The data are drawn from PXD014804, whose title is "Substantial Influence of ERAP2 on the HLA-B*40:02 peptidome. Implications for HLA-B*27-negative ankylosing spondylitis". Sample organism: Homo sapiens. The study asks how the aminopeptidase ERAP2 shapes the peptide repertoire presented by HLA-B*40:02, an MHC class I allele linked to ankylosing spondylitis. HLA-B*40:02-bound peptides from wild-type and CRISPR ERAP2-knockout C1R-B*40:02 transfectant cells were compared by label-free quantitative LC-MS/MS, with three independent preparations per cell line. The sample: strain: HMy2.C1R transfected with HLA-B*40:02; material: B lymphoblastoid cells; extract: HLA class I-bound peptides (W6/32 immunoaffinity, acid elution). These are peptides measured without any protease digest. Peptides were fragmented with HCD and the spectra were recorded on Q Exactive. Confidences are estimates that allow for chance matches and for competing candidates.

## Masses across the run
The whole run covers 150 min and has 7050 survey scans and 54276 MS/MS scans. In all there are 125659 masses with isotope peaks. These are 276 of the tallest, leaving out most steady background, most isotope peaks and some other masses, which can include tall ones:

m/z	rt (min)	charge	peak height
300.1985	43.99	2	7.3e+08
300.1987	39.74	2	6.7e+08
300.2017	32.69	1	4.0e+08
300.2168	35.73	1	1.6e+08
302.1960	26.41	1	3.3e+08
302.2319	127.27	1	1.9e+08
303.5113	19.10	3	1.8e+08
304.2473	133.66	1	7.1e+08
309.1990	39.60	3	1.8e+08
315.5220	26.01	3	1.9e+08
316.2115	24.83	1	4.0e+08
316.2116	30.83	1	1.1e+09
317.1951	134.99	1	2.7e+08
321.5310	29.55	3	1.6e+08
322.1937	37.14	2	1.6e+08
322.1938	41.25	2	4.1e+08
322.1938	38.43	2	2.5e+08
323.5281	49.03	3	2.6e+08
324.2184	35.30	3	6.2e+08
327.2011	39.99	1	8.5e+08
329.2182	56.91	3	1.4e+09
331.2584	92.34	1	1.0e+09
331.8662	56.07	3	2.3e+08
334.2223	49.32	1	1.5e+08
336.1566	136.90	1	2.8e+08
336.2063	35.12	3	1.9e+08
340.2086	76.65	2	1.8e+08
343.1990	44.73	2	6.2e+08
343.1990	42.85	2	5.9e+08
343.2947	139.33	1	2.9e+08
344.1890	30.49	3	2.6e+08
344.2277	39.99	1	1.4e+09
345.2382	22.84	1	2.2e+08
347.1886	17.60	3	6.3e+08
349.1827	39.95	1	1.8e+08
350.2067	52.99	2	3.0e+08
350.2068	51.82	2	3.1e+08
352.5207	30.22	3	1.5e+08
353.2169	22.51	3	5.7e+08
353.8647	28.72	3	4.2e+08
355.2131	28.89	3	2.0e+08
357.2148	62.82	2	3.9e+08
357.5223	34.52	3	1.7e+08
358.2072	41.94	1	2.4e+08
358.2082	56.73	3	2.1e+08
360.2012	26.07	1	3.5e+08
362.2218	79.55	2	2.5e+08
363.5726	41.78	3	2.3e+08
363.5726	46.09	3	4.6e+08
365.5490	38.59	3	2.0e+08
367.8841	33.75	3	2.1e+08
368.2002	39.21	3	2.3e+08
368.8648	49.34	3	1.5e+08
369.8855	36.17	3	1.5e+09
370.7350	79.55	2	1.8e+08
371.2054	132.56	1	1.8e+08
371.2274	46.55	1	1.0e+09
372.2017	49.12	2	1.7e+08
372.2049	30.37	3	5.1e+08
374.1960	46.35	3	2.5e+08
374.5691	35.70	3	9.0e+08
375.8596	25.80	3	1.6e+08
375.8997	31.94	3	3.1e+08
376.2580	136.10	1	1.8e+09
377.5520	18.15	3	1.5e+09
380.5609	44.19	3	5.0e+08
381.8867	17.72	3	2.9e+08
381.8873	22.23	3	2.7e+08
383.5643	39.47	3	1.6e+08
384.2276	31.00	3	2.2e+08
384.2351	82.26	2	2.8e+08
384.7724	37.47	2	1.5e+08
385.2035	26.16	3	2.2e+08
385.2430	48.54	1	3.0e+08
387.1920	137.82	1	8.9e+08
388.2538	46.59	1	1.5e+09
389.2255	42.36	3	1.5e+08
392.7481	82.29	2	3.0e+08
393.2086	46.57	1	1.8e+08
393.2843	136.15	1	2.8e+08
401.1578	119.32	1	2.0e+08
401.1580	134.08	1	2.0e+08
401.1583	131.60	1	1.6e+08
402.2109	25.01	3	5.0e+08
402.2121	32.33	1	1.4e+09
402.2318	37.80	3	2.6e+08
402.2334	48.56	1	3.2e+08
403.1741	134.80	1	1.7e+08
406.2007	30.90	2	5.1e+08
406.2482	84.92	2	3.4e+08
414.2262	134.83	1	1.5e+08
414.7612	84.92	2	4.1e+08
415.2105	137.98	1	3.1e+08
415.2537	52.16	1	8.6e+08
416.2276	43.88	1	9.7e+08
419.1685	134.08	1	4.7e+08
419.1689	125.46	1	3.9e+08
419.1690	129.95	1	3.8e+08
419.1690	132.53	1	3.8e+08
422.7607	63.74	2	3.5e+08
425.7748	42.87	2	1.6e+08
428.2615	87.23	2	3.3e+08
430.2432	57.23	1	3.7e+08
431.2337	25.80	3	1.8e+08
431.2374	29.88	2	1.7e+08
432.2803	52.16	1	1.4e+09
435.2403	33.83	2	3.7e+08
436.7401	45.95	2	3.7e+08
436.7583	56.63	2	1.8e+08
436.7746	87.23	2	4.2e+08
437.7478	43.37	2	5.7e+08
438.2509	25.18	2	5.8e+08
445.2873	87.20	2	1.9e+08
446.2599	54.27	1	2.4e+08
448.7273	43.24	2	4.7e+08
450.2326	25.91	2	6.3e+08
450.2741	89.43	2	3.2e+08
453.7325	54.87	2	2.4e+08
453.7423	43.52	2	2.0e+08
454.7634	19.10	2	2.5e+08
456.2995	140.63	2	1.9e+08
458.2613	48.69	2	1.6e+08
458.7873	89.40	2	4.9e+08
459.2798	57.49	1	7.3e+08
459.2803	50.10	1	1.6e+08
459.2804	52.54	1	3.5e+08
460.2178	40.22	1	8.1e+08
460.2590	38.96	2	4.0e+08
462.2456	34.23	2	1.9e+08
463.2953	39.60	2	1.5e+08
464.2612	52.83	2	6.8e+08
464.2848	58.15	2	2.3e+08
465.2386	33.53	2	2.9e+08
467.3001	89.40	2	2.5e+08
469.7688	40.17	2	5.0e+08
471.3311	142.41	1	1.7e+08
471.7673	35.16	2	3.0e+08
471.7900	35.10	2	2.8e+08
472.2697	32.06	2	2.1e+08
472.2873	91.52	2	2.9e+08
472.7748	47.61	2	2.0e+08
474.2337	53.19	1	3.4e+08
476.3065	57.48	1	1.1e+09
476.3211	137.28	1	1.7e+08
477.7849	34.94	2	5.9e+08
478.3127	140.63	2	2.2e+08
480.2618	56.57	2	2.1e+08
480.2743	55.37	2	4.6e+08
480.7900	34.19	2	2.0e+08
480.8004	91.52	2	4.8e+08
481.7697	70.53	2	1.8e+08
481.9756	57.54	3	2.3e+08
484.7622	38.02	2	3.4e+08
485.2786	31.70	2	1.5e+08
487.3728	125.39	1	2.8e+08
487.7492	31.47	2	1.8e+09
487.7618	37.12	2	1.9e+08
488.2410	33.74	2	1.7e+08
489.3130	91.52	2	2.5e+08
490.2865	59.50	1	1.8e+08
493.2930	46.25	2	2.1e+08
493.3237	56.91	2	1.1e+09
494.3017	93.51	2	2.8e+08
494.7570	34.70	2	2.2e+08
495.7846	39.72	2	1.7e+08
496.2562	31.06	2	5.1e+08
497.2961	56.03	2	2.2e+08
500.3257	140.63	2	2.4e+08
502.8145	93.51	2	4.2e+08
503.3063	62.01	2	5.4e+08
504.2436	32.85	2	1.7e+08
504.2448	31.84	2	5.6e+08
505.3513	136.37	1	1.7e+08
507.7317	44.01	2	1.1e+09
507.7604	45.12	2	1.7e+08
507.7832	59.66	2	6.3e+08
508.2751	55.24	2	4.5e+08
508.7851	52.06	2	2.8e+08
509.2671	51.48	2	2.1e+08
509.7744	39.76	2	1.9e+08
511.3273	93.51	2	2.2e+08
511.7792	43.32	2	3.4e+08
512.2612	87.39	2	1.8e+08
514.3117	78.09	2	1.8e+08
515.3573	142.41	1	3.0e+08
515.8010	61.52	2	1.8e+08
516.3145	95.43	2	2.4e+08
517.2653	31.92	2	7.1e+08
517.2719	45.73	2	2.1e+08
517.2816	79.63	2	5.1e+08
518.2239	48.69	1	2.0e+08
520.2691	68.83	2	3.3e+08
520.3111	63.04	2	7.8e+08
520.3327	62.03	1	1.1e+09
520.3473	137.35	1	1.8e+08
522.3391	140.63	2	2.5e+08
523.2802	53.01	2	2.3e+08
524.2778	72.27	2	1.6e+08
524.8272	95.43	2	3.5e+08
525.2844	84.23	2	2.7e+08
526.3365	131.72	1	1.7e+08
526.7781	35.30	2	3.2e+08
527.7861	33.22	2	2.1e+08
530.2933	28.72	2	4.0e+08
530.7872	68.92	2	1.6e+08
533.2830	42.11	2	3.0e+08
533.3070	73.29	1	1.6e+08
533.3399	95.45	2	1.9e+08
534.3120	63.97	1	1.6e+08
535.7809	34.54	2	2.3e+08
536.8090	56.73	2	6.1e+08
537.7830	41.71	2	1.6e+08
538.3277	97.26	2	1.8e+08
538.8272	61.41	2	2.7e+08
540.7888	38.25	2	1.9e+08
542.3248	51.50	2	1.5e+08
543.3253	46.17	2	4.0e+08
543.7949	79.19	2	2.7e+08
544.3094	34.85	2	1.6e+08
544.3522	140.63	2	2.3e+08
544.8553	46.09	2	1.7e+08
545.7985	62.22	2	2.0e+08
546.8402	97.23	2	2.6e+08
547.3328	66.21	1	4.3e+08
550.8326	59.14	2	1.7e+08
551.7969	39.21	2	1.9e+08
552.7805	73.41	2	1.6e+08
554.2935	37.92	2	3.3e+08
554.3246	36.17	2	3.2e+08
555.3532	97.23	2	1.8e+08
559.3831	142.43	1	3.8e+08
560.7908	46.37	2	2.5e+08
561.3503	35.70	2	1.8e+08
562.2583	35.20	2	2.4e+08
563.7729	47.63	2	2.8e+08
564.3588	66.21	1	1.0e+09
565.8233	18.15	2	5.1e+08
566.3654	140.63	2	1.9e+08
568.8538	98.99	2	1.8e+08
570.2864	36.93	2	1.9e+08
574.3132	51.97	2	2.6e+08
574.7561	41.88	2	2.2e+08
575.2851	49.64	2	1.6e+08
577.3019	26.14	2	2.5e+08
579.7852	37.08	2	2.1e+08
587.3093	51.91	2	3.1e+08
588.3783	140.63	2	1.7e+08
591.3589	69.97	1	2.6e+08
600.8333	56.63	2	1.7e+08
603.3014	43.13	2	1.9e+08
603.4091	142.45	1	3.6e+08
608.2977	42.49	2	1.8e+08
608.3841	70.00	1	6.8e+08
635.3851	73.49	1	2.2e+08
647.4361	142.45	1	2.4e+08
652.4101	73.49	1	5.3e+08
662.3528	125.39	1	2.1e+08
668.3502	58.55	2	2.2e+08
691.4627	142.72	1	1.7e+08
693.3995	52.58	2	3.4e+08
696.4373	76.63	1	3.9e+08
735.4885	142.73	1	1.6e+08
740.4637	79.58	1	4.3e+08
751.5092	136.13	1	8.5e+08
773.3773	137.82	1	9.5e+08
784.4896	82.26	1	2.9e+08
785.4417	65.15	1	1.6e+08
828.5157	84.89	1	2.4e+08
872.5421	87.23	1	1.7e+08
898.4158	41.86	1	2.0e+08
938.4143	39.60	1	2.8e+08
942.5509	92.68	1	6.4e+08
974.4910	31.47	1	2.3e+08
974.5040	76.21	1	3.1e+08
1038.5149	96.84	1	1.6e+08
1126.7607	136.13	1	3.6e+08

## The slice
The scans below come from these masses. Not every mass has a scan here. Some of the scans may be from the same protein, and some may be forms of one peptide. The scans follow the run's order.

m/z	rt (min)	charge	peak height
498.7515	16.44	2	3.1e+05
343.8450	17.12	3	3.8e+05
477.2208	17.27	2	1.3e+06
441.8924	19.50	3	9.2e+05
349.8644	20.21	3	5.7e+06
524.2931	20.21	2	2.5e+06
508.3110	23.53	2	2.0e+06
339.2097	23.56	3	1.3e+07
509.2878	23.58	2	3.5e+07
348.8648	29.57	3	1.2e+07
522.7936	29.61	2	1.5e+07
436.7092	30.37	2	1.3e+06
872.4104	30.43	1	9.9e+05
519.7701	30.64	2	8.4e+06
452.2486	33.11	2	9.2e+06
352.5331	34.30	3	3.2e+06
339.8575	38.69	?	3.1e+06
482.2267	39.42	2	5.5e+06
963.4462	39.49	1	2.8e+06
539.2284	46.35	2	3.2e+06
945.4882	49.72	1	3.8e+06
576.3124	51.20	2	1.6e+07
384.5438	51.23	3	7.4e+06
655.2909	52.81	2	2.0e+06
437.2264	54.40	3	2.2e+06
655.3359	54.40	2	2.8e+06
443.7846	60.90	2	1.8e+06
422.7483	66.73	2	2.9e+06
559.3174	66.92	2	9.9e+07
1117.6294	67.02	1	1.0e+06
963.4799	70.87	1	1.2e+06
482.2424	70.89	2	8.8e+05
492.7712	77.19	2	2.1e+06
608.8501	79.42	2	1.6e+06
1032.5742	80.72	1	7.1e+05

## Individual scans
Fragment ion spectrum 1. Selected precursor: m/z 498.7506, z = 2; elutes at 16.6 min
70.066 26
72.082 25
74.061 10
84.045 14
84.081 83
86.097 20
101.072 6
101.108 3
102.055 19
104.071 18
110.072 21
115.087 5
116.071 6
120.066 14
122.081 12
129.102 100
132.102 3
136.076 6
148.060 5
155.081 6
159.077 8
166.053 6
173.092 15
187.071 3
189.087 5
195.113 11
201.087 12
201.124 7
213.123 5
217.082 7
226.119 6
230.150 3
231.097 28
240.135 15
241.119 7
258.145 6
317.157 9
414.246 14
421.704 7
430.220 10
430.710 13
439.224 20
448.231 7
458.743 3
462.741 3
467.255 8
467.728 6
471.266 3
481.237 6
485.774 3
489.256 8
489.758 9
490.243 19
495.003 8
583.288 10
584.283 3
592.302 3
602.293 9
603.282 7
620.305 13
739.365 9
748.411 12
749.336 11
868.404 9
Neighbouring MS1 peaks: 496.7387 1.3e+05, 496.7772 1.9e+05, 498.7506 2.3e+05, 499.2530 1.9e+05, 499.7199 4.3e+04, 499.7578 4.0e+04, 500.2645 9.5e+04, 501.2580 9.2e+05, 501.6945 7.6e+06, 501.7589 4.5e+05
Proposed peptides:
#1 KEFNTKET (prob. 90%)
From: Zinc finger protein 638 (ZNF638, Q14966)
Annotated peaks: 74.061 -> T immonium, 84.045 -> E-H2O immonium, 84.081 -> K-NH3 immonium, 101.108 -> a1, 102.055 -> y1-H2O, 120.066 -> y1, 230.150 -> a2, 231.097 -> y2-H2O, 240.135 -> b2-H2O, 241.119 -> b2-NH3, 258.145 -> b2, 430.220 -> b7-H2O(2+), 430.710 -> b7-NH3(2+), 439.224 -> b7(2+), 490.243 -> precursor-NH3(2+), 592.302 -> y5, 602.293 -> b5-H2O, 603.282 -> b5-NH3, 620.305 -> b5, 739.365 -> y6, 868.404 -> y7

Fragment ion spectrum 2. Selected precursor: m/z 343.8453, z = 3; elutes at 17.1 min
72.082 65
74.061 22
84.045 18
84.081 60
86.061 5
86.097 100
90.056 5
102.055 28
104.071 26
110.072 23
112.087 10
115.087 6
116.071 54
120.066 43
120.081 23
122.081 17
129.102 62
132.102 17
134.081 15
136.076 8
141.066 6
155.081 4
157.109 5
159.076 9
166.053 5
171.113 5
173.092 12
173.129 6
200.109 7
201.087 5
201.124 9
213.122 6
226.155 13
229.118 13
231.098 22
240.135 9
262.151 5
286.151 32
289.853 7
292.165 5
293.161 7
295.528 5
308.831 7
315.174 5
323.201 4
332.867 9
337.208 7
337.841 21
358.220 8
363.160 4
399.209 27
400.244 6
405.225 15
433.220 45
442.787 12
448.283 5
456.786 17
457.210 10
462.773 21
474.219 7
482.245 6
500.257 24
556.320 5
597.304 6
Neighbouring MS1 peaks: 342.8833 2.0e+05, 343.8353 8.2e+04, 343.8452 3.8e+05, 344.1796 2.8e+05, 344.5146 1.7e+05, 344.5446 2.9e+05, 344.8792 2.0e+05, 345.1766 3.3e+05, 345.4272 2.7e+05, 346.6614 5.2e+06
Proposed peptides:
#1 REFPTHRS (prob. 95%)
From: Zinc finger and BTB domain-containing protein 7A (ZBTB7A, O95365)
Annotated peaks: 74.061 -> T immonium, 84.045 -> E-H2O immonium, 102.055 -> E immonium, 110.072 -> H immonium, 112.087 -> R-NH3 immonium, 120.081 -> F immonium, 200.109 -> y3(2+), 262.151 -> y2, 286.151 -> b2, 337.841 -> precursor-H2O(3+), 399.209 -> y3, 405.225 -> a3, 433.220 -> b3, 482.245 -> y4-H2O, 500.257 -> y4, 597.304 -> y5

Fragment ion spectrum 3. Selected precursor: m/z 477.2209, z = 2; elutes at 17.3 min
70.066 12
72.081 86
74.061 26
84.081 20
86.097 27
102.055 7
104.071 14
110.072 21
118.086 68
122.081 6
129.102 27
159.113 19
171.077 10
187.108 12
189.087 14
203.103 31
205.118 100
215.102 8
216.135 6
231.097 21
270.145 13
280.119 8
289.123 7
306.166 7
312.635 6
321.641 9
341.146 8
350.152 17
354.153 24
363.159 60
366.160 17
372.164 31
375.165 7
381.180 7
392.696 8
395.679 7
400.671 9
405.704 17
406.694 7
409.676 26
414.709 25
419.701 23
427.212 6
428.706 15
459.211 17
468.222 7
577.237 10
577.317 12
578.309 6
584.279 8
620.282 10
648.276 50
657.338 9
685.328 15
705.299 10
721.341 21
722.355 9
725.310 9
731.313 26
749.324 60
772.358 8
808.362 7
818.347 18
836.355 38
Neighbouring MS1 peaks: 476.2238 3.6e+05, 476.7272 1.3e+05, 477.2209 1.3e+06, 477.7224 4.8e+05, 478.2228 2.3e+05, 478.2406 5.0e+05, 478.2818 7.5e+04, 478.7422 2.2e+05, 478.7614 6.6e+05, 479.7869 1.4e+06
Proposed peptides:
#1 REM(+15.99)GSATSV (prob. 98%)
From: Protein HIRA (HIRA, P54198)
Annotated peaks: 72.081 -> V immonium, 74.061 -> T immonium, 102.055 -> E immonium, 118.086 -> y1, 171.077 -> TS-H2O internal, 187.108 -> y2-H2O, 189.087 -> TS internal, 205.118 -> y2, 280.119 -> b5-H2O(2+), 289.123 -> b5(2+), 306.166 -> y3, 366.160 -> b7-H2O(2+), 375.165 -> b7(2+), 409.676 -> b8-H2O(2+), 577.237 -> b5, 584.279 -> b6-CH4SO, 620.282 -> a6, 648.276 -> b6, 685.328 -> b7-CH4SO, 731.313 -> b7-H2O, 749.324 -> b7, 772.358 -> b8-CH4SO, 808.362 -> a8, 818.347 -> b8-H2O, 836.355 -> b8

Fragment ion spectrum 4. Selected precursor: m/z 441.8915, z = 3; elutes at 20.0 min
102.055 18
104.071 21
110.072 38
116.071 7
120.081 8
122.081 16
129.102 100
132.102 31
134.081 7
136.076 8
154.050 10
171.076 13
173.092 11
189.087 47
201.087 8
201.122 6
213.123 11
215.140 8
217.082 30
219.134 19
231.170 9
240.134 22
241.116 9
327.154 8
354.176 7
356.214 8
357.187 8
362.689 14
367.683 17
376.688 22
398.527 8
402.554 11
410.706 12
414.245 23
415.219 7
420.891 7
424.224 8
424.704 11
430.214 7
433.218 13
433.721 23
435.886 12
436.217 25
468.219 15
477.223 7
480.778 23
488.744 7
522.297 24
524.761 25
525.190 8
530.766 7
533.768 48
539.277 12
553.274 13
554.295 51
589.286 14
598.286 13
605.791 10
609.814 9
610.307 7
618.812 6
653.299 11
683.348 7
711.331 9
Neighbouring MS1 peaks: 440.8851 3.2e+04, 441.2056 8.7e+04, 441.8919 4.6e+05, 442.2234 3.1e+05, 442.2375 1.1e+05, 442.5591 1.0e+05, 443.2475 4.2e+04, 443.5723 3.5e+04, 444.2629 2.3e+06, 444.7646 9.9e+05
Proposed peptides:
#1 EERRYIEESI (prob. 80%)
#2 something else (prob. 20%)
From: Vesicular glutamate transporter 2 (SLC17A6, Q9P2U8), if the peptide is right
Annotated peaks: 102.055 -> a1, 132.102 -> y1, 136.076 -> Y immonium, 201.122 -> y2-H2O, 219.134 -> y2, 367.683 -> b5(2+), 415.219 -> b6-H2O(2+), 424.224 -> b6(2+), 435.886 -> precursor-H2O(3+), 436.217 -> precursor-NH3(3+), 477.223 -> y4, 488.744 -> b7(2+), 553.274 -> b8(2+)

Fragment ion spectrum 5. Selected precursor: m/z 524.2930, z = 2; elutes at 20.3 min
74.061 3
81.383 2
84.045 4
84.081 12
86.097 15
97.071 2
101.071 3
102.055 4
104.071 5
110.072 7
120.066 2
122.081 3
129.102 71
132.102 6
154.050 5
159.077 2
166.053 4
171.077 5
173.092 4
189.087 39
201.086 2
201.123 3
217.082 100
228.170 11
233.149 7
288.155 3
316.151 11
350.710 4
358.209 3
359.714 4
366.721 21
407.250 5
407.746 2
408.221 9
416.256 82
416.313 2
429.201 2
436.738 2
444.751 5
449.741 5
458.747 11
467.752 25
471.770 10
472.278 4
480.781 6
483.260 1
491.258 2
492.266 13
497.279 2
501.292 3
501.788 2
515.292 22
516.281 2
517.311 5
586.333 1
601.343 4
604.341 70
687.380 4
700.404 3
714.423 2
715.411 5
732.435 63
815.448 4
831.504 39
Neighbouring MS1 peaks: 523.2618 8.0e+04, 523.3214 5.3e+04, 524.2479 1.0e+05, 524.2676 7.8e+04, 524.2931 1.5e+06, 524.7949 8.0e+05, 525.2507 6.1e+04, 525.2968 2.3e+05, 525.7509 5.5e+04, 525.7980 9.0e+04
Proposed peptides:
#1 SEVKSRQTL (prob. 99%)
From: Lymphocyte antigen 75 (LY75, O60449)
Annotated peaks: 74.061 -> T immonium, 84.045 -> E-H2O immonium, 84.081 -> K-NH3 immonium, 86.097 -> L/I immonium, 101.071 -> Q immonium, 102.055 -> E immonium, 132.102 -> y1, 189.087 -> a2, 217.082 -> b2, 228.170 -> VK internal, 233.149 -> y2, 288.155 -> a3, 316.151 -> b3, 358.209 -> y6-NH3(2+), 366.721 -> y6(2+), 407.250 -> y7-H2O(2+), 407.746 -> y7-NH3(2+), 408.221 -> b7(2+), 416.256 -> y7(2+), 449.741 -> b8-H2O(2+), 458.747 -> b8(2+), 471.770 -> y8-H2O(2+), 480.781 -> y8(2+), 515.292 -> precursor-H2O(2+), 517.311 -> y4, 586.333 -> y5-H2O, 604.341 -> y5, 687.380 -> b6, 714.423 -> y6-H2O, 715.411 -> y6-NH3, 732.435 -> y6, 831.504 -> y7

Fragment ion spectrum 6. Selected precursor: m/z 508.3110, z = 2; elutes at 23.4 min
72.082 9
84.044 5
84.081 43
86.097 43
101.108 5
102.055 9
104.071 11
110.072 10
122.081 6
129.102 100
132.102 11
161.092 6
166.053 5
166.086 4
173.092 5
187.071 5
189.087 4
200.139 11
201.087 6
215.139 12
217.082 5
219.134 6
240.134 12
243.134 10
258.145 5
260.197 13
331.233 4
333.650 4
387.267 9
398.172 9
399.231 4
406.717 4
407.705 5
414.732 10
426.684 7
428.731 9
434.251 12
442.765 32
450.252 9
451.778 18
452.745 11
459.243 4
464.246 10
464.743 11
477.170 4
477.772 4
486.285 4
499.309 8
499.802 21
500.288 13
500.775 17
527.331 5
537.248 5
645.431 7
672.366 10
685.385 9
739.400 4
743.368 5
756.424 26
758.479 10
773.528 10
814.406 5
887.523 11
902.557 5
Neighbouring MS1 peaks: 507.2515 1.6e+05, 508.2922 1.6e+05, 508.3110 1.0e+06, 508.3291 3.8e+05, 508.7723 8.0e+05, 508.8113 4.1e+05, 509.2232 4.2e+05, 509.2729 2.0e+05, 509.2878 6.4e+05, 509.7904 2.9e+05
Proposed peptides:
#1 KEKEGIAKI (prob. 98%)
From: Lymphocyte antigen 75 (LY75, O60449)
Annotated peaks: 84.044 -> E-H2O immonium, 84.081 -> K-NH3 immonium, 86.097 -> L/I immonium, 101.108 -> a1, 102.055 -> E immonium, 132.102 -> y1, 240.134 -> b2-H2O, 258.145 -> b2, 260.197 -> y2, 331.233 -> y3, 434.251 -> b8-NH3(2+), 442.765 -> b8(2+), 499.309 -> precursor-H2O(2+), 499.802 -> precursor-NH3(2+), 685.385 -> b6, 739.400 -> b7-NH3, 756.424 -> b7, 758.479 -> y7, 887.523 -> y8

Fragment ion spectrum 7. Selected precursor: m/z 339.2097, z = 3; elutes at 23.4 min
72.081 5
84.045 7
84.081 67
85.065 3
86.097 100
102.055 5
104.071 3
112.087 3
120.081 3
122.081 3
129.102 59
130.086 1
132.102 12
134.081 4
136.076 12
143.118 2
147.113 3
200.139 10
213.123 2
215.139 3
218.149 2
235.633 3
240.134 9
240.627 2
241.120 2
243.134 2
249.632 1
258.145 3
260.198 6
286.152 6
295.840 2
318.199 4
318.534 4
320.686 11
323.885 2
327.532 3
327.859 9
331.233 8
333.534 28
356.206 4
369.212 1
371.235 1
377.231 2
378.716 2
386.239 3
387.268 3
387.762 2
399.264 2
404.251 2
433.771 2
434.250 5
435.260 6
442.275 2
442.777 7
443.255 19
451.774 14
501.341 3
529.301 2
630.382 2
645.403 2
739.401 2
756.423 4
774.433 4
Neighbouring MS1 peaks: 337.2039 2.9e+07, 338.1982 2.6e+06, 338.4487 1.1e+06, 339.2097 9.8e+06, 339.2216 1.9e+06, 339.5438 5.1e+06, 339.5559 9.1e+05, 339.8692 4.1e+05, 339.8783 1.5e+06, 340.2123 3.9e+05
Same neutral mass as scan 6, at another charge and at about the same time. The peaks in common include that scan's b2, b7, y1, y2 and y3.
Proposed peptides:
#1 KEKEGIAKI (prob. 85%)
#2 something else (prob. 15%)
From: Lymphocyte antigen 75 (LY75, O60449)
Annotated peaks: 84.045 -> E-H2O immonium, 84.081 -> K-NH3 immonium, 86.097 -> L/I immonium, 102.055 -> E immonium, 132.102 -> y1, 240.134 -> b2-H2O, 241.120 -> b2-NH3, 249.632 -> b4-NH3(2+), 258.145 -> b2, 260.198 -> y2, 331.233 -> y3, 333.534 -> precursor-NH3(3+), 369.212 -> b3-NH3, 378.716 -> b7(2+), 386.239 -> b3, 434.250 -> b8-NH3(2+), 435.260 -> y8-H2O(2+), 501.341 -> y5, 630.382 -> y6, 739.401 -> b7-NH3, 756.423 -> b7

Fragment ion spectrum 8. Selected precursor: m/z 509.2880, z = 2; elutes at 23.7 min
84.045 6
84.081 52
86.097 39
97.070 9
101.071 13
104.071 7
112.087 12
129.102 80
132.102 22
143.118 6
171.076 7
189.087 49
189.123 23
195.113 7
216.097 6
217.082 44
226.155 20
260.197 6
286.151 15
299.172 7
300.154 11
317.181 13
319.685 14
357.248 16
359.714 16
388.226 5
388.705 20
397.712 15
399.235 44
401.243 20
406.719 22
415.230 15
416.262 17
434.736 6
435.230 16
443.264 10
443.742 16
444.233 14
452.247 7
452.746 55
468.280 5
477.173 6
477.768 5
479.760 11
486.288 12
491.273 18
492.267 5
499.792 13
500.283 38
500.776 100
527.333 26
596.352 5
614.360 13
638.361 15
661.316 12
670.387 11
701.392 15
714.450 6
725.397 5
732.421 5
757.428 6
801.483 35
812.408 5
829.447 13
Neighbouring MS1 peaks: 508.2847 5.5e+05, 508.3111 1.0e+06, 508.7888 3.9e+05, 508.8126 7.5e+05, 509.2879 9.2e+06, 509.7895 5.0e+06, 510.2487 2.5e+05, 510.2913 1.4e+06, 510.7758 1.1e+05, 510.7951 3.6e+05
Proposed peptides:
#1 REIKSSQGL (prob. 99%)
From: Apoptotic chromatin condensation inducer in the nucleus (ACIN1, Q9UKV3)
Annotated peaks: 84.045 -> E-H2O immonium, 84.081 -> K-NH3 immonium, 86.097 -> L/I immonium, 101.071 -> Q immonium, 112.087 -> R-NH3 immonium, 132.102 -> y1, 189.123 -> y2, 286.151 -> b2, 299.172 -> b5-NH3(2+), 300.154 -> y3-NH3, 317.181 -> y3, 399.235 -> b3, 406.719 -> b7-NH3(2+), 415.230 -> b7(2+), 434.736 -> b8-H2O(2+), 435.230 -> b8-NH3(2+), 443.742 -> b8(2+), 500.283 -> precursor-H2O(2+), 500.776 -> precursor-NH3(2+), 527.333 -> b4, 596.352 -> b5-H2O, 614.360 -> b5, 701.392 -> b6, 732.421 -> y7, 829.447 -> b7

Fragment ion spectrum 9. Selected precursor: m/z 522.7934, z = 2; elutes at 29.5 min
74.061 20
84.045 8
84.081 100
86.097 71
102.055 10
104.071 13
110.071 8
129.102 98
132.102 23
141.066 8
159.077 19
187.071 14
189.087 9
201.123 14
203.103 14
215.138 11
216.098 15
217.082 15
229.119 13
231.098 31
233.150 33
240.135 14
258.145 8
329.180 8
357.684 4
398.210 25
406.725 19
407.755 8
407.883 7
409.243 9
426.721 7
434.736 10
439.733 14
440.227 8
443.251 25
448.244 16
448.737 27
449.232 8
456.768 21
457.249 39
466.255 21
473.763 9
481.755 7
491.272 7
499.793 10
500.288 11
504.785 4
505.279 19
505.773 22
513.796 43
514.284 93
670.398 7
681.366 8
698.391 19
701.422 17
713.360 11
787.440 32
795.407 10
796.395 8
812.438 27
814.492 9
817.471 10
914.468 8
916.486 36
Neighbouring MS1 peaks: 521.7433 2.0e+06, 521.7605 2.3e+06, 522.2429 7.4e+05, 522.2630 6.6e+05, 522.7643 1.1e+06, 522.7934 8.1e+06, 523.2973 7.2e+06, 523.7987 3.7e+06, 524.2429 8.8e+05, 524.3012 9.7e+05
Proposed peptides:
#1 KENRGINTL (prob. 99%)
From: Kinesin-like protein KIF11 (KIF11, P52732)
Annotated peaks: 74.061 -> T immonium, 84.045 -> E-H2O immonium, 84.081 -> K-NH3 immonium, 86.097 -> L/I immonium, 102.055 -> E immonium, 132.102 -> y1, 215.138 -> y2-H2O, 216.098 -> NT internal, 233.150 -> y2, 240.135 -> b2-H2O, 258.145 -> b2, 329.180 -> y3-H2O, 398.210 -> b7-NH3(2+), 406.725 -> b7(2+), 443.251 -> y4-NH3, 448.244 -> b8-H2O(2+), 448.737 -> b8-NH3(2+), 457.249 -> b8(2+), 514.284 -> precursor-NH3(2+), 670.398 -> a6, 681.366 -> b6-NH3, 698.391 -> b6, 787.440 -> y7, 795.407 -> b7-NH3, 812.438 -> b7, 916.486 -> y8

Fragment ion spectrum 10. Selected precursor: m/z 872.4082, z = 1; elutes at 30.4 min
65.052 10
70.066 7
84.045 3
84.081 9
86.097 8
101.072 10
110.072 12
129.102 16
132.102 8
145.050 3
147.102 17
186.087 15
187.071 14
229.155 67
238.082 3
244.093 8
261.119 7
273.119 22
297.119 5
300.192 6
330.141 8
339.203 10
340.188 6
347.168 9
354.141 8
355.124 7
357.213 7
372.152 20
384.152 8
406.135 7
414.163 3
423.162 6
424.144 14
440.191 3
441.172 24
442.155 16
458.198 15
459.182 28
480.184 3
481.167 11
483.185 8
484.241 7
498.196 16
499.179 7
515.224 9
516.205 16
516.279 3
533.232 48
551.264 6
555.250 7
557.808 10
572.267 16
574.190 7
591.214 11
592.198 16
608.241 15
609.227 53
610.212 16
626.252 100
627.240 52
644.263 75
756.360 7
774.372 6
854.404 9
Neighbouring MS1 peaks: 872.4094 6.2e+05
Proposed peptides:
#1 GEGQSGQPL (prob. 99%)
From: E3 ubiquitin-protein ligase TRIM8 (TRIM8, Q9BZR9)
Annotated peaks: 70.066 -> P immonium, 84.045 -> E-H2O immonium, 86.097 -> L/I immonium, 101.072 -> Q immonium, 132.102 -> y1, 186.087 -> GQ internal, 187.071 -> b2, 229.155 -> y2, 244.093 -> b3, 273.119 -> GQS internal, 330.141 -> GQSG internal, 339.203 -> y3-H2O, 354.141 -> b4-H2O, 355.124 -> b4-NH3, 357.213 -> y3, 372.152 -> b4, 441.172 -> b5-H2O, 442.155 -> b5-NH3, 459.182 -> b5, 484.241 -> y5-NH3, 498.196 -> b6-H2O, 499.179 -> b6-NH3, 516.205 -> b6, 626.252 -> b7-H2O, 627.240 -> b7-NH3, 644.263 -> b7, 854.404 -> precursor-H2O

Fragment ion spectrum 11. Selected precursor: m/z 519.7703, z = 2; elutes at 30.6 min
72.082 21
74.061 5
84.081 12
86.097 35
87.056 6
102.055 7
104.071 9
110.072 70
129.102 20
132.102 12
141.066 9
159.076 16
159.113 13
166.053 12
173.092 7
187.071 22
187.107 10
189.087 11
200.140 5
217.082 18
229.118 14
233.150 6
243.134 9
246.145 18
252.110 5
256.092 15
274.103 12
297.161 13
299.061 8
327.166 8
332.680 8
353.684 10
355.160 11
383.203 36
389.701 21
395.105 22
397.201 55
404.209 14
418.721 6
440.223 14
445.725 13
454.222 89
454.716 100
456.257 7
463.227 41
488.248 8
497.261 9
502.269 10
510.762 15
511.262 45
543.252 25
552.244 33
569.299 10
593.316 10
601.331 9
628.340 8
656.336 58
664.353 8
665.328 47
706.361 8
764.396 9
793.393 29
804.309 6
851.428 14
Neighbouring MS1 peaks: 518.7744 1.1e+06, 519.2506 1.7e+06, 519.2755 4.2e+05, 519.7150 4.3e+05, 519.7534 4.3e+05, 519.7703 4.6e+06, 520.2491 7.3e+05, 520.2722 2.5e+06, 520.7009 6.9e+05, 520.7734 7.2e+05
Proposed peptides:
#1 REQELHNL (prob. 95%)
From: Kinesin-like protein KIF11 (KIF11, P52732)
Annotated peaks: 86.097 -> L/I immonium, 87.056 -> N immonium, 102.055 -> E immonium, 110.072 -> H immonium, 132.102 -> y1, 229.118 -> y2-NH3, 243.134 -> EL internal, 246.145 -> y2, 252.110 -> HN internal, 383.203 -> y3, 397.201 -> b6(2+), 454.222 -> b7(2+), 510.762 -> precursor-H2O(2+), 511.262 -> precursor-NH3(2+), 543.252 -> b4, 628.340 -> a5, 656.336 -> b5, 793.393 -> b6
Probably mixed in: GESVITREM(+15.99), 2+, precursor 519.25. Ions: 166.053 -> y1, 187.071 -> b2, 274.103 -> b3, 552.244 -> y4, 665.328 -> y5, 764.396 -> y6, 851.428 -> y7

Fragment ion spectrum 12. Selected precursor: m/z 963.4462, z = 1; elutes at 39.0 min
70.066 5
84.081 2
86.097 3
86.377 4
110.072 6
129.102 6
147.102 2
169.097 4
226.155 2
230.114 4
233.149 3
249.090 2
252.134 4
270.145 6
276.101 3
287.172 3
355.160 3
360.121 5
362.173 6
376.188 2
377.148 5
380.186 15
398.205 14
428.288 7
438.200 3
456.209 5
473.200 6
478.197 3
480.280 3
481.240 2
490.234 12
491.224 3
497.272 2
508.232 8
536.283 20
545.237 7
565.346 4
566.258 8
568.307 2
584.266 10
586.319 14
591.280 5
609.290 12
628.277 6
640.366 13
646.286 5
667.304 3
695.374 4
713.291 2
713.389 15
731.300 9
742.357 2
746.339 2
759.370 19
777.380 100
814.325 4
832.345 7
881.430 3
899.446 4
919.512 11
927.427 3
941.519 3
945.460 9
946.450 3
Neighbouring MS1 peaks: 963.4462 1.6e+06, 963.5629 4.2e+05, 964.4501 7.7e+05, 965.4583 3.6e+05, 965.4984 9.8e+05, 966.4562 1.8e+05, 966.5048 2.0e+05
Proposed peptides:
#1 GEPATQM(+15.99)TL (prob. 99%)
From: DNA-directed RNA polymerase II subunit RPB1 (POLR2A, P24928)
Annotated peaks: 70.066 -> P immonium, 86.097 -> L/I immonium, 169.097 -> PA internal, 230.114 -> TQ internal, 233.149 -> y2, 249.090 -> M(+15.99)T internal, 252.134 -> PAT-H2O internal, 270.145 -> PAT internal, 276.101 -> QM(+15.99) internal, 355.160 -> b4, 362.173 -> y3-H2O, 377.148 -> TQM(+15.99) internal, 380.186 -> y3, 398.205 -> PATQ internal, 438.200 -> b5-H2O, 456.209 -> b5, 478.197 -> TQM(+15.99)T internal, 490.234 -> y4-H2O, 545.237 -> PATQM(+15.99) internal, 566.258 -> b6-H2O, 584.266 -> b6, 591.280 -> y5-H2O, 609.290 -> y5, 646.286 -> PATQM(+15.99)T internal, 667.304 -> b7-CH4SO, 713.291 -> b7-H2O, 731.300 -> b7, 759.370 -> y7-H2O, 777.380 -> y7, 832.345 -> b8, 899.446 -> precursor-CH4SO

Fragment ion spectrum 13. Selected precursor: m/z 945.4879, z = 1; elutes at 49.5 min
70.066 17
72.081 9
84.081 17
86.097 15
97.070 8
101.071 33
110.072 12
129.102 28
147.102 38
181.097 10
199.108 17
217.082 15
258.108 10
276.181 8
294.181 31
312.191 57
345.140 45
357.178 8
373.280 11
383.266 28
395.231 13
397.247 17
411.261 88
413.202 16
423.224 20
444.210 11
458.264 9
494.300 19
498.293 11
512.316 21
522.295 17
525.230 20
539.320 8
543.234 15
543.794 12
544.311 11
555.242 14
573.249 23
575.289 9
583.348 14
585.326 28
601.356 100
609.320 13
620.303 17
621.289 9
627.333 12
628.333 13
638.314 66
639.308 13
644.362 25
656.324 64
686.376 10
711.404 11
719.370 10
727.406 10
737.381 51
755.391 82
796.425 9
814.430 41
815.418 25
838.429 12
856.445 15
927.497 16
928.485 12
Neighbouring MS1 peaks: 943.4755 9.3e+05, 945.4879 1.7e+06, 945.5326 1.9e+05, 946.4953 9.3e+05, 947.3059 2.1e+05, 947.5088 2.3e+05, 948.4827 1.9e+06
Proposed peptides:
#1 SEQPTLVTA (prob. 99%)
From: WD repeat-containing protein 75 (WDR75, Q8IWA0)
Annotated peaks: 70.066 -> P immonium, 72.081 -> V immonium, 86.097 -> L/I immonium, 101.071 -> Q immonium, 217.082 -> b2, 294.181 -> PTL-H2O internal, 312.191 -> PTL internal, 345.140 -> b3, 411.261 -> PTLV internal, 525.230 -> b5-H2O, 543.234 -> b5, 583.348 -> y6-H2O, 601.356 -> y6, 628.333 -> a6, 638.314 -> b6-H2O, 639.308 -> b6-NH3, 656.324 -> b6, 711.404 -> y7-H2O, 737.381 -> b7-H2O, 755.391 -> b7, 838.429 -> b8-H2O, 856.445 -> b8

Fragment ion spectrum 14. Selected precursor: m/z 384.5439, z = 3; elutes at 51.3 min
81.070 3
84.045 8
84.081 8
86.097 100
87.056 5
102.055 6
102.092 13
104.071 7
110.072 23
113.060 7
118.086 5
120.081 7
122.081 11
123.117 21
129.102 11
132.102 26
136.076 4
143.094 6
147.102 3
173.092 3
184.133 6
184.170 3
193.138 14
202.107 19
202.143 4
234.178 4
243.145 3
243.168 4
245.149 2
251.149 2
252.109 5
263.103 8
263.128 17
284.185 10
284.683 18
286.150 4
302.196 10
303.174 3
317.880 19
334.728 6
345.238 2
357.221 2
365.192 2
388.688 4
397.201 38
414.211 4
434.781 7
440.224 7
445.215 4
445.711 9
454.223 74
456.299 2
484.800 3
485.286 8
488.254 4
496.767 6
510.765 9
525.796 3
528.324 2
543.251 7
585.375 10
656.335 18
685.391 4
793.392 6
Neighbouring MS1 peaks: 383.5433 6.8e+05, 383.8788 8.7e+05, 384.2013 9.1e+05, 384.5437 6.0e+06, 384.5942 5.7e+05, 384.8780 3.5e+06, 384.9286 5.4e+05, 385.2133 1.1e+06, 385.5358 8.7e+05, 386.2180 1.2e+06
Against scan 11, the neutral mass is about 113.08 Da heavier. The peaks in common include scan 11's b4, b5, b6, b6(2+), b7(2+) and y1.
Proposed peptides:
#1 REQELHNLL (prob. 99%)
From: Kinesin-like protein KIF11 (KIF11, P52732)
Annotated peaks: 84.045 -> E-H2O immonium, 86.097 -> L/I immonium, 87.056 -> N immonium, 102.055 -> E immonium, 110.072 -> H immonium, 132.102 -> y1, 251.149 -> LH internal, 252.109 -> HN internal, 263.128 -> b4-H2O(2+), 286.150 -> b2, 365.192 -> LHN internal, 388.688 -> b6-NH3(2+), 397.201 -> b6(2+), 414.211 -> b3, 445.215 -> b7-H2O(2+), 445.711 -> b7-NH3(2+), 454.223 -> b7(2+), 510.765 -> b8(2+), 543.251 -> b4, 656.335 -> b5, 793.392 -> b6

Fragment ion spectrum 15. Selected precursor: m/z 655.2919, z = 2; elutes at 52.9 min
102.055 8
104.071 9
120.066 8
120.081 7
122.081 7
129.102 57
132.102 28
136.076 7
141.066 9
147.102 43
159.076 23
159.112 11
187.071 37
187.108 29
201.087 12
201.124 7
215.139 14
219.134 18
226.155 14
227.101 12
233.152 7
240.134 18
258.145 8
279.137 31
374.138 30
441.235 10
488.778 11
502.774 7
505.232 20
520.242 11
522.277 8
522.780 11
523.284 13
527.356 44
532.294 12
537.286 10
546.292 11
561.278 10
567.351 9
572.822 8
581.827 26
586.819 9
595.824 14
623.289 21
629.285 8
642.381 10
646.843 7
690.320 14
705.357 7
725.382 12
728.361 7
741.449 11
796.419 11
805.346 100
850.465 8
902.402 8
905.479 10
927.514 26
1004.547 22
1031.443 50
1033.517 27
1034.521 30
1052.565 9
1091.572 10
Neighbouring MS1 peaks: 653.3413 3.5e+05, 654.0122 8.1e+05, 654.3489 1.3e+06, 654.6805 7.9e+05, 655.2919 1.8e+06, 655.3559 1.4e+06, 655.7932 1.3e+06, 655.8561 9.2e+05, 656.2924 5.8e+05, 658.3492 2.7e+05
Proposed peptides:
#1 REFQEDPEM(+15.99)L (prob. 99%)
From: Dedicator of cytokinesis protein 8 (DOCK8, Q8NF50)
Annotated peaks: 102.055 -> E immonium, 120.081 -> F immonium, 132.102 -> y1, 215.139 -> y2-CH4SO, 279.137 -> y2, 374.138 -> PEM(+15.99) internal, 441.235 -> y4-CH4SO, 505.232 -> y4, 561.278 -> b4, 623.289 -> precursor-CH4SO(2+), 690.320 -> b5, 805.346 -> b6, 902.402 -> b7, 1031.443 -> b8
Probably mixed in: KEFDGKSLVSVT, 2+, precursor 655.35. Ions: 120.066 -> y1, 219.134 -> y2, 258.145 -> b2, 520.242 -> b4, 705.357 -> b6, 1004.547 -> b9, 1052.565 -> y10, 1091.572 -> b10

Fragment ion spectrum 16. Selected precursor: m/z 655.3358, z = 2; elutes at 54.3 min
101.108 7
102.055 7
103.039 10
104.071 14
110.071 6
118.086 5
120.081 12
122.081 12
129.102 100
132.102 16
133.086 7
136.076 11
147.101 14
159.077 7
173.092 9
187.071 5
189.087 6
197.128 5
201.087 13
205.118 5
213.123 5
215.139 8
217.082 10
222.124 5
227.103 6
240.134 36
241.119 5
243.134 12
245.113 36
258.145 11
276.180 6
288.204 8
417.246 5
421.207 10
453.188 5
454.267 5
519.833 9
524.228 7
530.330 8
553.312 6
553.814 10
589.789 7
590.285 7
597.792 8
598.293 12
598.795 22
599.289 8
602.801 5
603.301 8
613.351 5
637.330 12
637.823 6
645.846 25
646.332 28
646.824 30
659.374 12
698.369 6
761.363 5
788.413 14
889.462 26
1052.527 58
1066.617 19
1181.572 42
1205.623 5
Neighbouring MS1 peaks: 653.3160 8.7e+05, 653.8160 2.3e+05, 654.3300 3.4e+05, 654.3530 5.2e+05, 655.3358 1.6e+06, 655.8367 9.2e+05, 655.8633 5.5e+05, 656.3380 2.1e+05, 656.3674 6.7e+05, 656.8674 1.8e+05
Proposed peptides:
#1 KEYTEEIERL (prob. 99%)
From: Kinesin-like protein KIF11 (KIF11, P52732)
Annotated peaks: 101.108 -> a1, 102.055 -> E immonium, 132.102 -> y1, 136.076 -> Y immonium, 240.134 -> b2-H2O, 241.119 -> b2-NH3, 258.145 -> b2, 288.204 -> y2, 417.246 -> y3, 421.207 -> b3, 530.330 -> y4, 589.789 -> b9(2+), 590.285 -> b9(2+)+i, 646.332 -> precursor-H2O(2+), 646.824 -> precursor-NH3(2+), 659.374 -> y5, 788.413 -> y6, 889.462 -> y7, 1052.527 -> y8, 1181.572 -> y9

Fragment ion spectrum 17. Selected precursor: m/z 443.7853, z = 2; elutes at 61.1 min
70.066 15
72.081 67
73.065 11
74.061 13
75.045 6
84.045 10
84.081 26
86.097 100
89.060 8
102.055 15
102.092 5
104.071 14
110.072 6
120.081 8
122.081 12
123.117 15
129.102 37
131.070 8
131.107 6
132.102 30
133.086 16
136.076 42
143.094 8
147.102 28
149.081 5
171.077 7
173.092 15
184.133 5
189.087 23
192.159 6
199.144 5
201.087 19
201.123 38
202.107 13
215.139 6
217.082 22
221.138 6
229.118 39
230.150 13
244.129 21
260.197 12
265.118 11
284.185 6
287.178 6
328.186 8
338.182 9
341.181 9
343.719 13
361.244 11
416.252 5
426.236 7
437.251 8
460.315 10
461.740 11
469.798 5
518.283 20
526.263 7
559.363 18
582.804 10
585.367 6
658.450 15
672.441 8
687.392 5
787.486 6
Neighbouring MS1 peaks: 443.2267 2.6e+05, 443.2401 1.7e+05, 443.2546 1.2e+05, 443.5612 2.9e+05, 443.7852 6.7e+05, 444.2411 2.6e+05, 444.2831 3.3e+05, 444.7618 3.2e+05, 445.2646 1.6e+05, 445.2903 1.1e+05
Proposed peptides:
#1 VEVVVTKL (prob. 99%)
From: Lymphocyte antigen 75 (LY75, O60449)
Annotated peaks: 72.081 -> V immonium, 74.061 -> T immonium, 84.045 -> E-H2O immonium, 84.081 -> K-NH3 immonium, 86.097 -> L/I immonium, 102.055 -> E immonium, 132.102 -> y1, 201.123 -> a2, 229.118 -> b2, 260.197 -> y2, 328.186 -> b3, 361.244 -> y3, 460.315 -> y4, 658.450 -> y6, 787.486 -> y7

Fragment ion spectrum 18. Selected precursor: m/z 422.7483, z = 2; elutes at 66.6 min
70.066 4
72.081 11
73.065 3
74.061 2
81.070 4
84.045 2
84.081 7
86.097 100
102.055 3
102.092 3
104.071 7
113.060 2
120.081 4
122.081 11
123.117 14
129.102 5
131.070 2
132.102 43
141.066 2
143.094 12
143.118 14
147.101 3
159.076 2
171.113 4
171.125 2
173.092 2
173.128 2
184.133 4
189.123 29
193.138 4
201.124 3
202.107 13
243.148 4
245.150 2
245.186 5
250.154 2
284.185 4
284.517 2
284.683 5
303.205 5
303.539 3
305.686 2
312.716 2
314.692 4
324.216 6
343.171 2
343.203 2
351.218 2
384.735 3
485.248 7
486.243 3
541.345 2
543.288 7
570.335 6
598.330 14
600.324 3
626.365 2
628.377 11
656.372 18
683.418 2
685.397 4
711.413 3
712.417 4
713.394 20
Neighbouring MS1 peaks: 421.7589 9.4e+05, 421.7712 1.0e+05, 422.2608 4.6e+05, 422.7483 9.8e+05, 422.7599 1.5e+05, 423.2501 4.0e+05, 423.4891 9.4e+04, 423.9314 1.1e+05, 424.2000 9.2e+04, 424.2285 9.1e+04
Proposed peptides:
#1 GERLSLGL (prob. 60%)
#2 something else (prob. 40%)
From: PDZ and LIM domain protein 7 (PDLIM7, Q9NR12), if the peptide is right
Annotated peaks: 84.045 -> E-H2O immonium, 86.097 -> L/I immonium, 102.055 -> E immonium, 132.102 -> y1, 159.076 -> a2, 171.113 -> y2-H2O, 173.128 -> LS-CO internal, 189.123 -> y2, 201.124 -> LS internal, 343.171 -> b3, 543.288 -> b5, 628.377 -> a6, 656.372 -> b6, 685.397 -> a7, 713.394 -> b7

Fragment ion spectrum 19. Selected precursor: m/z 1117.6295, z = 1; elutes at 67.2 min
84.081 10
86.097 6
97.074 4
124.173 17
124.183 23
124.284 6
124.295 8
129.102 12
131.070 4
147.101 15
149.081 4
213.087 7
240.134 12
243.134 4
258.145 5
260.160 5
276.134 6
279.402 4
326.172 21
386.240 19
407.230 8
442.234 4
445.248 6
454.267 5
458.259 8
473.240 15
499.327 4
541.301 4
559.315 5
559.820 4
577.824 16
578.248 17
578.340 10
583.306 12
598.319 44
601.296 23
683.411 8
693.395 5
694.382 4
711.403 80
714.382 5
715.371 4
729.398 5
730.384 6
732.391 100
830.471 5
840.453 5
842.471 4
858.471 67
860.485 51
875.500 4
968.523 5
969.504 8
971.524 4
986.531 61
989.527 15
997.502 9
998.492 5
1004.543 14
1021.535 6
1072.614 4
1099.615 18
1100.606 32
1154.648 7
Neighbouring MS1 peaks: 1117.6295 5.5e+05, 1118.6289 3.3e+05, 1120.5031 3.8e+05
Proposed peptides:
#1 KEKPDIFQL (prob. 99%)
From: WD repeat-containing protein 75 (WDR75, Q8IWA0)
Annotated peaks: 84.081 -> K-NH3 immonium, 86.097 -> L/I immonium, 213.087 -> PD internal, 258.145 -> b2, 260.160 -> y2, 276.134 -> FQ internal, 326.172 -> PDI internal, 386.240 -> b3, 407.230 -> y3, 454.267 -> KPDI internal, 473.240 -> PDIF internal, 598.319 -> b5, 601.296 -> PDIFQ internal, 683.411 -> a6, 693.395 -> b6-H2O, 694.382 -> b6-NH3, 711.403 -> b6, 714.382 -> y6-H2O, 715.371 -> y6-NH3, 732.391 -> y6, 830.471 -> a7, 840.453 -> b7-H2O, 842.471 -> y7-H2O, 858.471 -> b7, 860.485 -> y7, 968.523 -> b8-H2O, 969.504 -> b8-NH3, 971.524 -> y8-H2O, 986.531 -> b8, 989.527 -> y8, 1099.615 -> precursor-H2O, 1100.606 -> precursor-NH3

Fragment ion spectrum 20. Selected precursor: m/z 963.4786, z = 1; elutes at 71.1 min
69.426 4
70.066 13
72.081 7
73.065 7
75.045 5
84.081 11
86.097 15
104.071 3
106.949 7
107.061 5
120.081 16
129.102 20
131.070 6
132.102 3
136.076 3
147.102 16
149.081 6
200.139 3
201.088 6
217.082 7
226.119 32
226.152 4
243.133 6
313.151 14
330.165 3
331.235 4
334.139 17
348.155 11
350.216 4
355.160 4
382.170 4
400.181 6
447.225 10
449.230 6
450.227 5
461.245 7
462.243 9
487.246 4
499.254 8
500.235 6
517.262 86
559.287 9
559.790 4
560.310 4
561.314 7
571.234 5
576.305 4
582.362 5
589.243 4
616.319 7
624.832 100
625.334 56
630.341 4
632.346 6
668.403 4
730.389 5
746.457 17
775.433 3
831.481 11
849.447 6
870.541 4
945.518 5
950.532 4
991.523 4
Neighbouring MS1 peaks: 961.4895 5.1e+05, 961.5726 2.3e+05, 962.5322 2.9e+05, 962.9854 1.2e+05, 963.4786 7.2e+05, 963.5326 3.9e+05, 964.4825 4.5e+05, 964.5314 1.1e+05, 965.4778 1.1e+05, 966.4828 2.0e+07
Proposed peptides:
#1 ADFLPQSSV (prob. 90%)
From: E3 ubiquitin-protein ligase Praja-1 (PJA1, Q8NG27)
Annotated peaks: 70.066 -> P immonium, 72.081 -> V immonium, 86.097 -> L/I immonium, 120.081 -> F immonium, 313.151 -> PQS internal, 334.139 -> b3, 400.181 -> PQSS internal, 447.225 -> b4, 499.254 -> y5-H2O, 500.235 -> y5-NH3, 517.262 -> y5, 630.341 -> y6

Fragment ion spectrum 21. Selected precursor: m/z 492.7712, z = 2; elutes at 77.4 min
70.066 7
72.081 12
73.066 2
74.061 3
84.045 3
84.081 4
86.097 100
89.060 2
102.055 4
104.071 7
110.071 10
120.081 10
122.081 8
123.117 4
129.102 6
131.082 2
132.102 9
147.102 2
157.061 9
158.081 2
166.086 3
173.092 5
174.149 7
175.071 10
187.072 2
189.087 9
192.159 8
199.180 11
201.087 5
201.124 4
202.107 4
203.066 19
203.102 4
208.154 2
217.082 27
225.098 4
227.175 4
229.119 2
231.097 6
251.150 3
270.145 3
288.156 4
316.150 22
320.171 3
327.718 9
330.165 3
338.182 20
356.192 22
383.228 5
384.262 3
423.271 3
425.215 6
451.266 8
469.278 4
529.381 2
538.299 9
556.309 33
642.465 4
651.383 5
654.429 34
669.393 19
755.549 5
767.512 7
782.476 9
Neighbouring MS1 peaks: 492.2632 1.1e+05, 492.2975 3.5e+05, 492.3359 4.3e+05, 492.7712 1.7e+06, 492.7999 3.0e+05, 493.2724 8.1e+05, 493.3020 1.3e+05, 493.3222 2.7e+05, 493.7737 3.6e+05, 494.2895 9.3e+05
Proposed peptides:
#1 SDLISIHSL (prob. 99%)
From: Lymphocyte antigen 75 (LY75, O60449)
Annotated peaks: 86.097 -> L/I immonium, 110.071 -> H immonium, 132.102 -> y1, 175.071 -> a2, 199.180 -> LI-CO internal, 201.124 -> y2-H2O, 203.066 -> b2, 225.098 -> HS internal, 227.175 -> LI internal, 229.119 -> DL internal, 251.150 -> IH internal, 288.156 -> a3, 316.150 -> b3, 338.182 -> y3-H2O, 356.192 -> y3, 425.215 -> SIHS internal, 451.266 -> y4-H2O, 469.278 -> y4, 538.299 -> y5-H2O, 556.309 -> y5, 651.383 -> y6-H2O, 669.393 -> y6, 782.476 -> y7

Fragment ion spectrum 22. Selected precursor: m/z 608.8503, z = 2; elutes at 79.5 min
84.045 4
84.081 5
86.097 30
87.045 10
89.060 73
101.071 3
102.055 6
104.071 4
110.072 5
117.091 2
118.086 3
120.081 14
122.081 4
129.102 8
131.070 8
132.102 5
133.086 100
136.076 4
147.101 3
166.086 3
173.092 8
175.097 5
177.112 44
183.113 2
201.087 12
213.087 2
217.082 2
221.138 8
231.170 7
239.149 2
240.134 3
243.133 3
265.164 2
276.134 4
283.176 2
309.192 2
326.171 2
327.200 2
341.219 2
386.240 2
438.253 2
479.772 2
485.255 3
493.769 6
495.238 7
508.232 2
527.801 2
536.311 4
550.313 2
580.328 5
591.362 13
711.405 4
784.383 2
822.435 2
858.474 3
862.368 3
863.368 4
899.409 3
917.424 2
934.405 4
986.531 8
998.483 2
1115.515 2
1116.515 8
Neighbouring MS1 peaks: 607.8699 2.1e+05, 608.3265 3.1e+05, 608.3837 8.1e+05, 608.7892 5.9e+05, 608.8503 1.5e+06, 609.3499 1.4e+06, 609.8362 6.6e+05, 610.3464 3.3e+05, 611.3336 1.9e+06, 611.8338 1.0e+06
Relative to scan 19, the neutral mass is about 99.06 Da heavier. The peaks in common include scan 19's b3, b6, b7 and b8.
Proposed peptides:
#1 KEKPDIFQLV (prob. 99%)
From: WD repeat-containing protein 75 (WDR75, Q8IWA0)
Annotated peaks: 84.045 -> E-H2O immonium, 84.081 -> K-NH3 immonium, 86.097 -> L/I immonium, 101.071 -> Q immonium, 102.055 -> E immonium, 118.086 -> y1, 120.081 -> F immonium, 231.170 -> y2, 240.134 -> b2-H2O, 341.219 -> y3-H2O, 386.240 -> b3, 485.255 -> b8-NH3(2+), 493.769 -> b8(2+), 550.313 -> b9(2+), 711.405 -> b6, 858.474 -> b7, 986.531 -> b8

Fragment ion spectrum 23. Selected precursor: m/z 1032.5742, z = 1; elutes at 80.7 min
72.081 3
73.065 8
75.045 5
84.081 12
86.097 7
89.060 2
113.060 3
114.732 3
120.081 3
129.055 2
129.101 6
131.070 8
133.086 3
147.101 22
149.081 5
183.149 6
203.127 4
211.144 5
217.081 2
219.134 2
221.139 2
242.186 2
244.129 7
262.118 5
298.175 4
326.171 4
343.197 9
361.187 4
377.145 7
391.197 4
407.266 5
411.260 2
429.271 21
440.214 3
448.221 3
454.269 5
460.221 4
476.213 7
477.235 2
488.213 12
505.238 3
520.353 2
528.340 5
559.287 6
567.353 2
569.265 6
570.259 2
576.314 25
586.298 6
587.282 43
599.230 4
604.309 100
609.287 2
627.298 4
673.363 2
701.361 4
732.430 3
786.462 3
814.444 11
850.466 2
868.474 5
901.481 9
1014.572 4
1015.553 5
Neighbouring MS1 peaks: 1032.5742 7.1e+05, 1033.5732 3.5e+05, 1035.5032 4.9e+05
Proposed peptides:
#1 KDFNVPLSI (prob. 99%)
From: PDZ and LIM domain protein 7 (PDLIM7, Q9NR12)
Annotated peaks: 72.081 -> V immonium, 84.081 -> K-NH3 immonium, 86.097 -> L/I immonium, 120.081 -> F immonium, 183.149 -> PL-CO internal, 211.144 -> PL internal, 219.134 -> y2, 244.129 -> b2, 262.118 -> FN internal, 298.175 -> PLS internal, 361.187 -> FNV internal, 377.145 -> DFN internal, 391.197 -> b3, 411.260 -> y4-H2O, 429.271 -> y4, 476.213 -> DFNV internal, 488.213 -> b4-NH3, 505.238 -> b4, 528.340 -> y5, 576.314 -> a5, 586.298 -> b5-H2O, 587.282 -> b5-NH3, 604.309 -> b5, 673.363 -> a6, 701.361 -> b6, 814.444 -> b7, 901.481 -> b8, 1015.553 -> precursor-NH3
Probably mixed in: AETPDIKLF, 1+, precursor 1033.56. Ions: 407.266 -> y3, 627.298 -> b6, 732.430 -> y6, 868.474 -> b8

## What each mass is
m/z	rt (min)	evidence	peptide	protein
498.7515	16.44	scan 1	KEFNTKET	ZNF638
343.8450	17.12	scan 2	REFPTHRS	ZBTB7A
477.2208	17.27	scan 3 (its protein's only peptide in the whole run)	REM(+15.99)GSATSV	HIRA (rests on one peptide)
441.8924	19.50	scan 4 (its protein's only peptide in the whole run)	EERRYIEESI (uncertain)	SLC17A6, if the peptide is right (rests on one peptide)
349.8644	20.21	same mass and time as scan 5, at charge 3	SEVKSRQTL	LY75
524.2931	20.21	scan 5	SEVKSRQTL	LY75
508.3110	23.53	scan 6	KEKEGIAKI	LY75
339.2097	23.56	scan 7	KEKEGIAKI	LY75
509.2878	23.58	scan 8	REIKSSQGL	ACIN1
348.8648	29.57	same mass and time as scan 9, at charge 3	KENRGINTL	KIF11
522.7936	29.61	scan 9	KENRGINTL	KIF11
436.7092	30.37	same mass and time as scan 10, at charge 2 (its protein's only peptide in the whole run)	GEGQSGQPL	TRIM8 (rests on one peptide)
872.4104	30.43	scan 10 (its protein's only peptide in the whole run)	GEGQSGQPL	TRIM8 (rests on one peptide)
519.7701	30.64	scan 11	REQELHNL	KIF11
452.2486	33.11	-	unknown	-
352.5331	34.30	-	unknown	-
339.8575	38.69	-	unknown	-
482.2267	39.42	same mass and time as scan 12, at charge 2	GEPATQM(+15.99)TL	POLR2A
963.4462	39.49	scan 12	GEPATQM(+15.99)TL	POLR2A
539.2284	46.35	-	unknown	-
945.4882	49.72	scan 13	SEQPTLVTA	WDR75
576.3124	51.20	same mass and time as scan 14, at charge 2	REQELHNLL	KIF11
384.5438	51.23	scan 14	REQELHNLL	KIF11
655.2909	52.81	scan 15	REFQEDPEM(+15.99)L	DOCK8
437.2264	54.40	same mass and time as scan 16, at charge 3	KEYTEEIERL	KIF11
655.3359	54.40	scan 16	KEYTEEIERL	KIF11
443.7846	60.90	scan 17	VEVVVTKL	LY75
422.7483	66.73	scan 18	GERLSLGL (uncertain)	PDLIM7, if the peptide is right
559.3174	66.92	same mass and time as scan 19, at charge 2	KEKPDIFQL	WDR75
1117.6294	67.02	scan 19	KEKPDIFQL	WDR75
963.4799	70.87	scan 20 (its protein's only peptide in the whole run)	ADFLPQSSV	PJA1 (rests on one peptide)
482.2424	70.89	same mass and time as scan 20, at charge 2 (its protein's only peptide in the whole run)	ADFLPQSSV	PJA1 (rests on one peptide)
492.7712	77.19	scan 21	SDLISIHSL	LY75
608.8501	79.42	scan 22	KEKPDIFQLV	WDR75
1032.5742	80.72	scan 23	KDFNVPLSI	PDLIM7

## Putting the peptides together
- Scans 5, 6, 7, 17 and 21: 4 peptides of Lymphocyte antigen 75 (LY75, O60449). These scans cover residues 267-275, 394-402, 405-412 and 1093-1101 of its 1722 residues.
- Scans 9, 11, 14 and 16: 4 peptides of Kinesin-like protein KIF11 (KIF11, P52732). These scans cover residues 376-385, 840-848 and 1022-1030 of its 1056 residues.
- Scans 13, 19 and 22: 3 peptides of WD repeat-containing protein 75 (WDR75, Q8IWA0). These scans cover residues 121-130 and 456-464 of its 830 residues.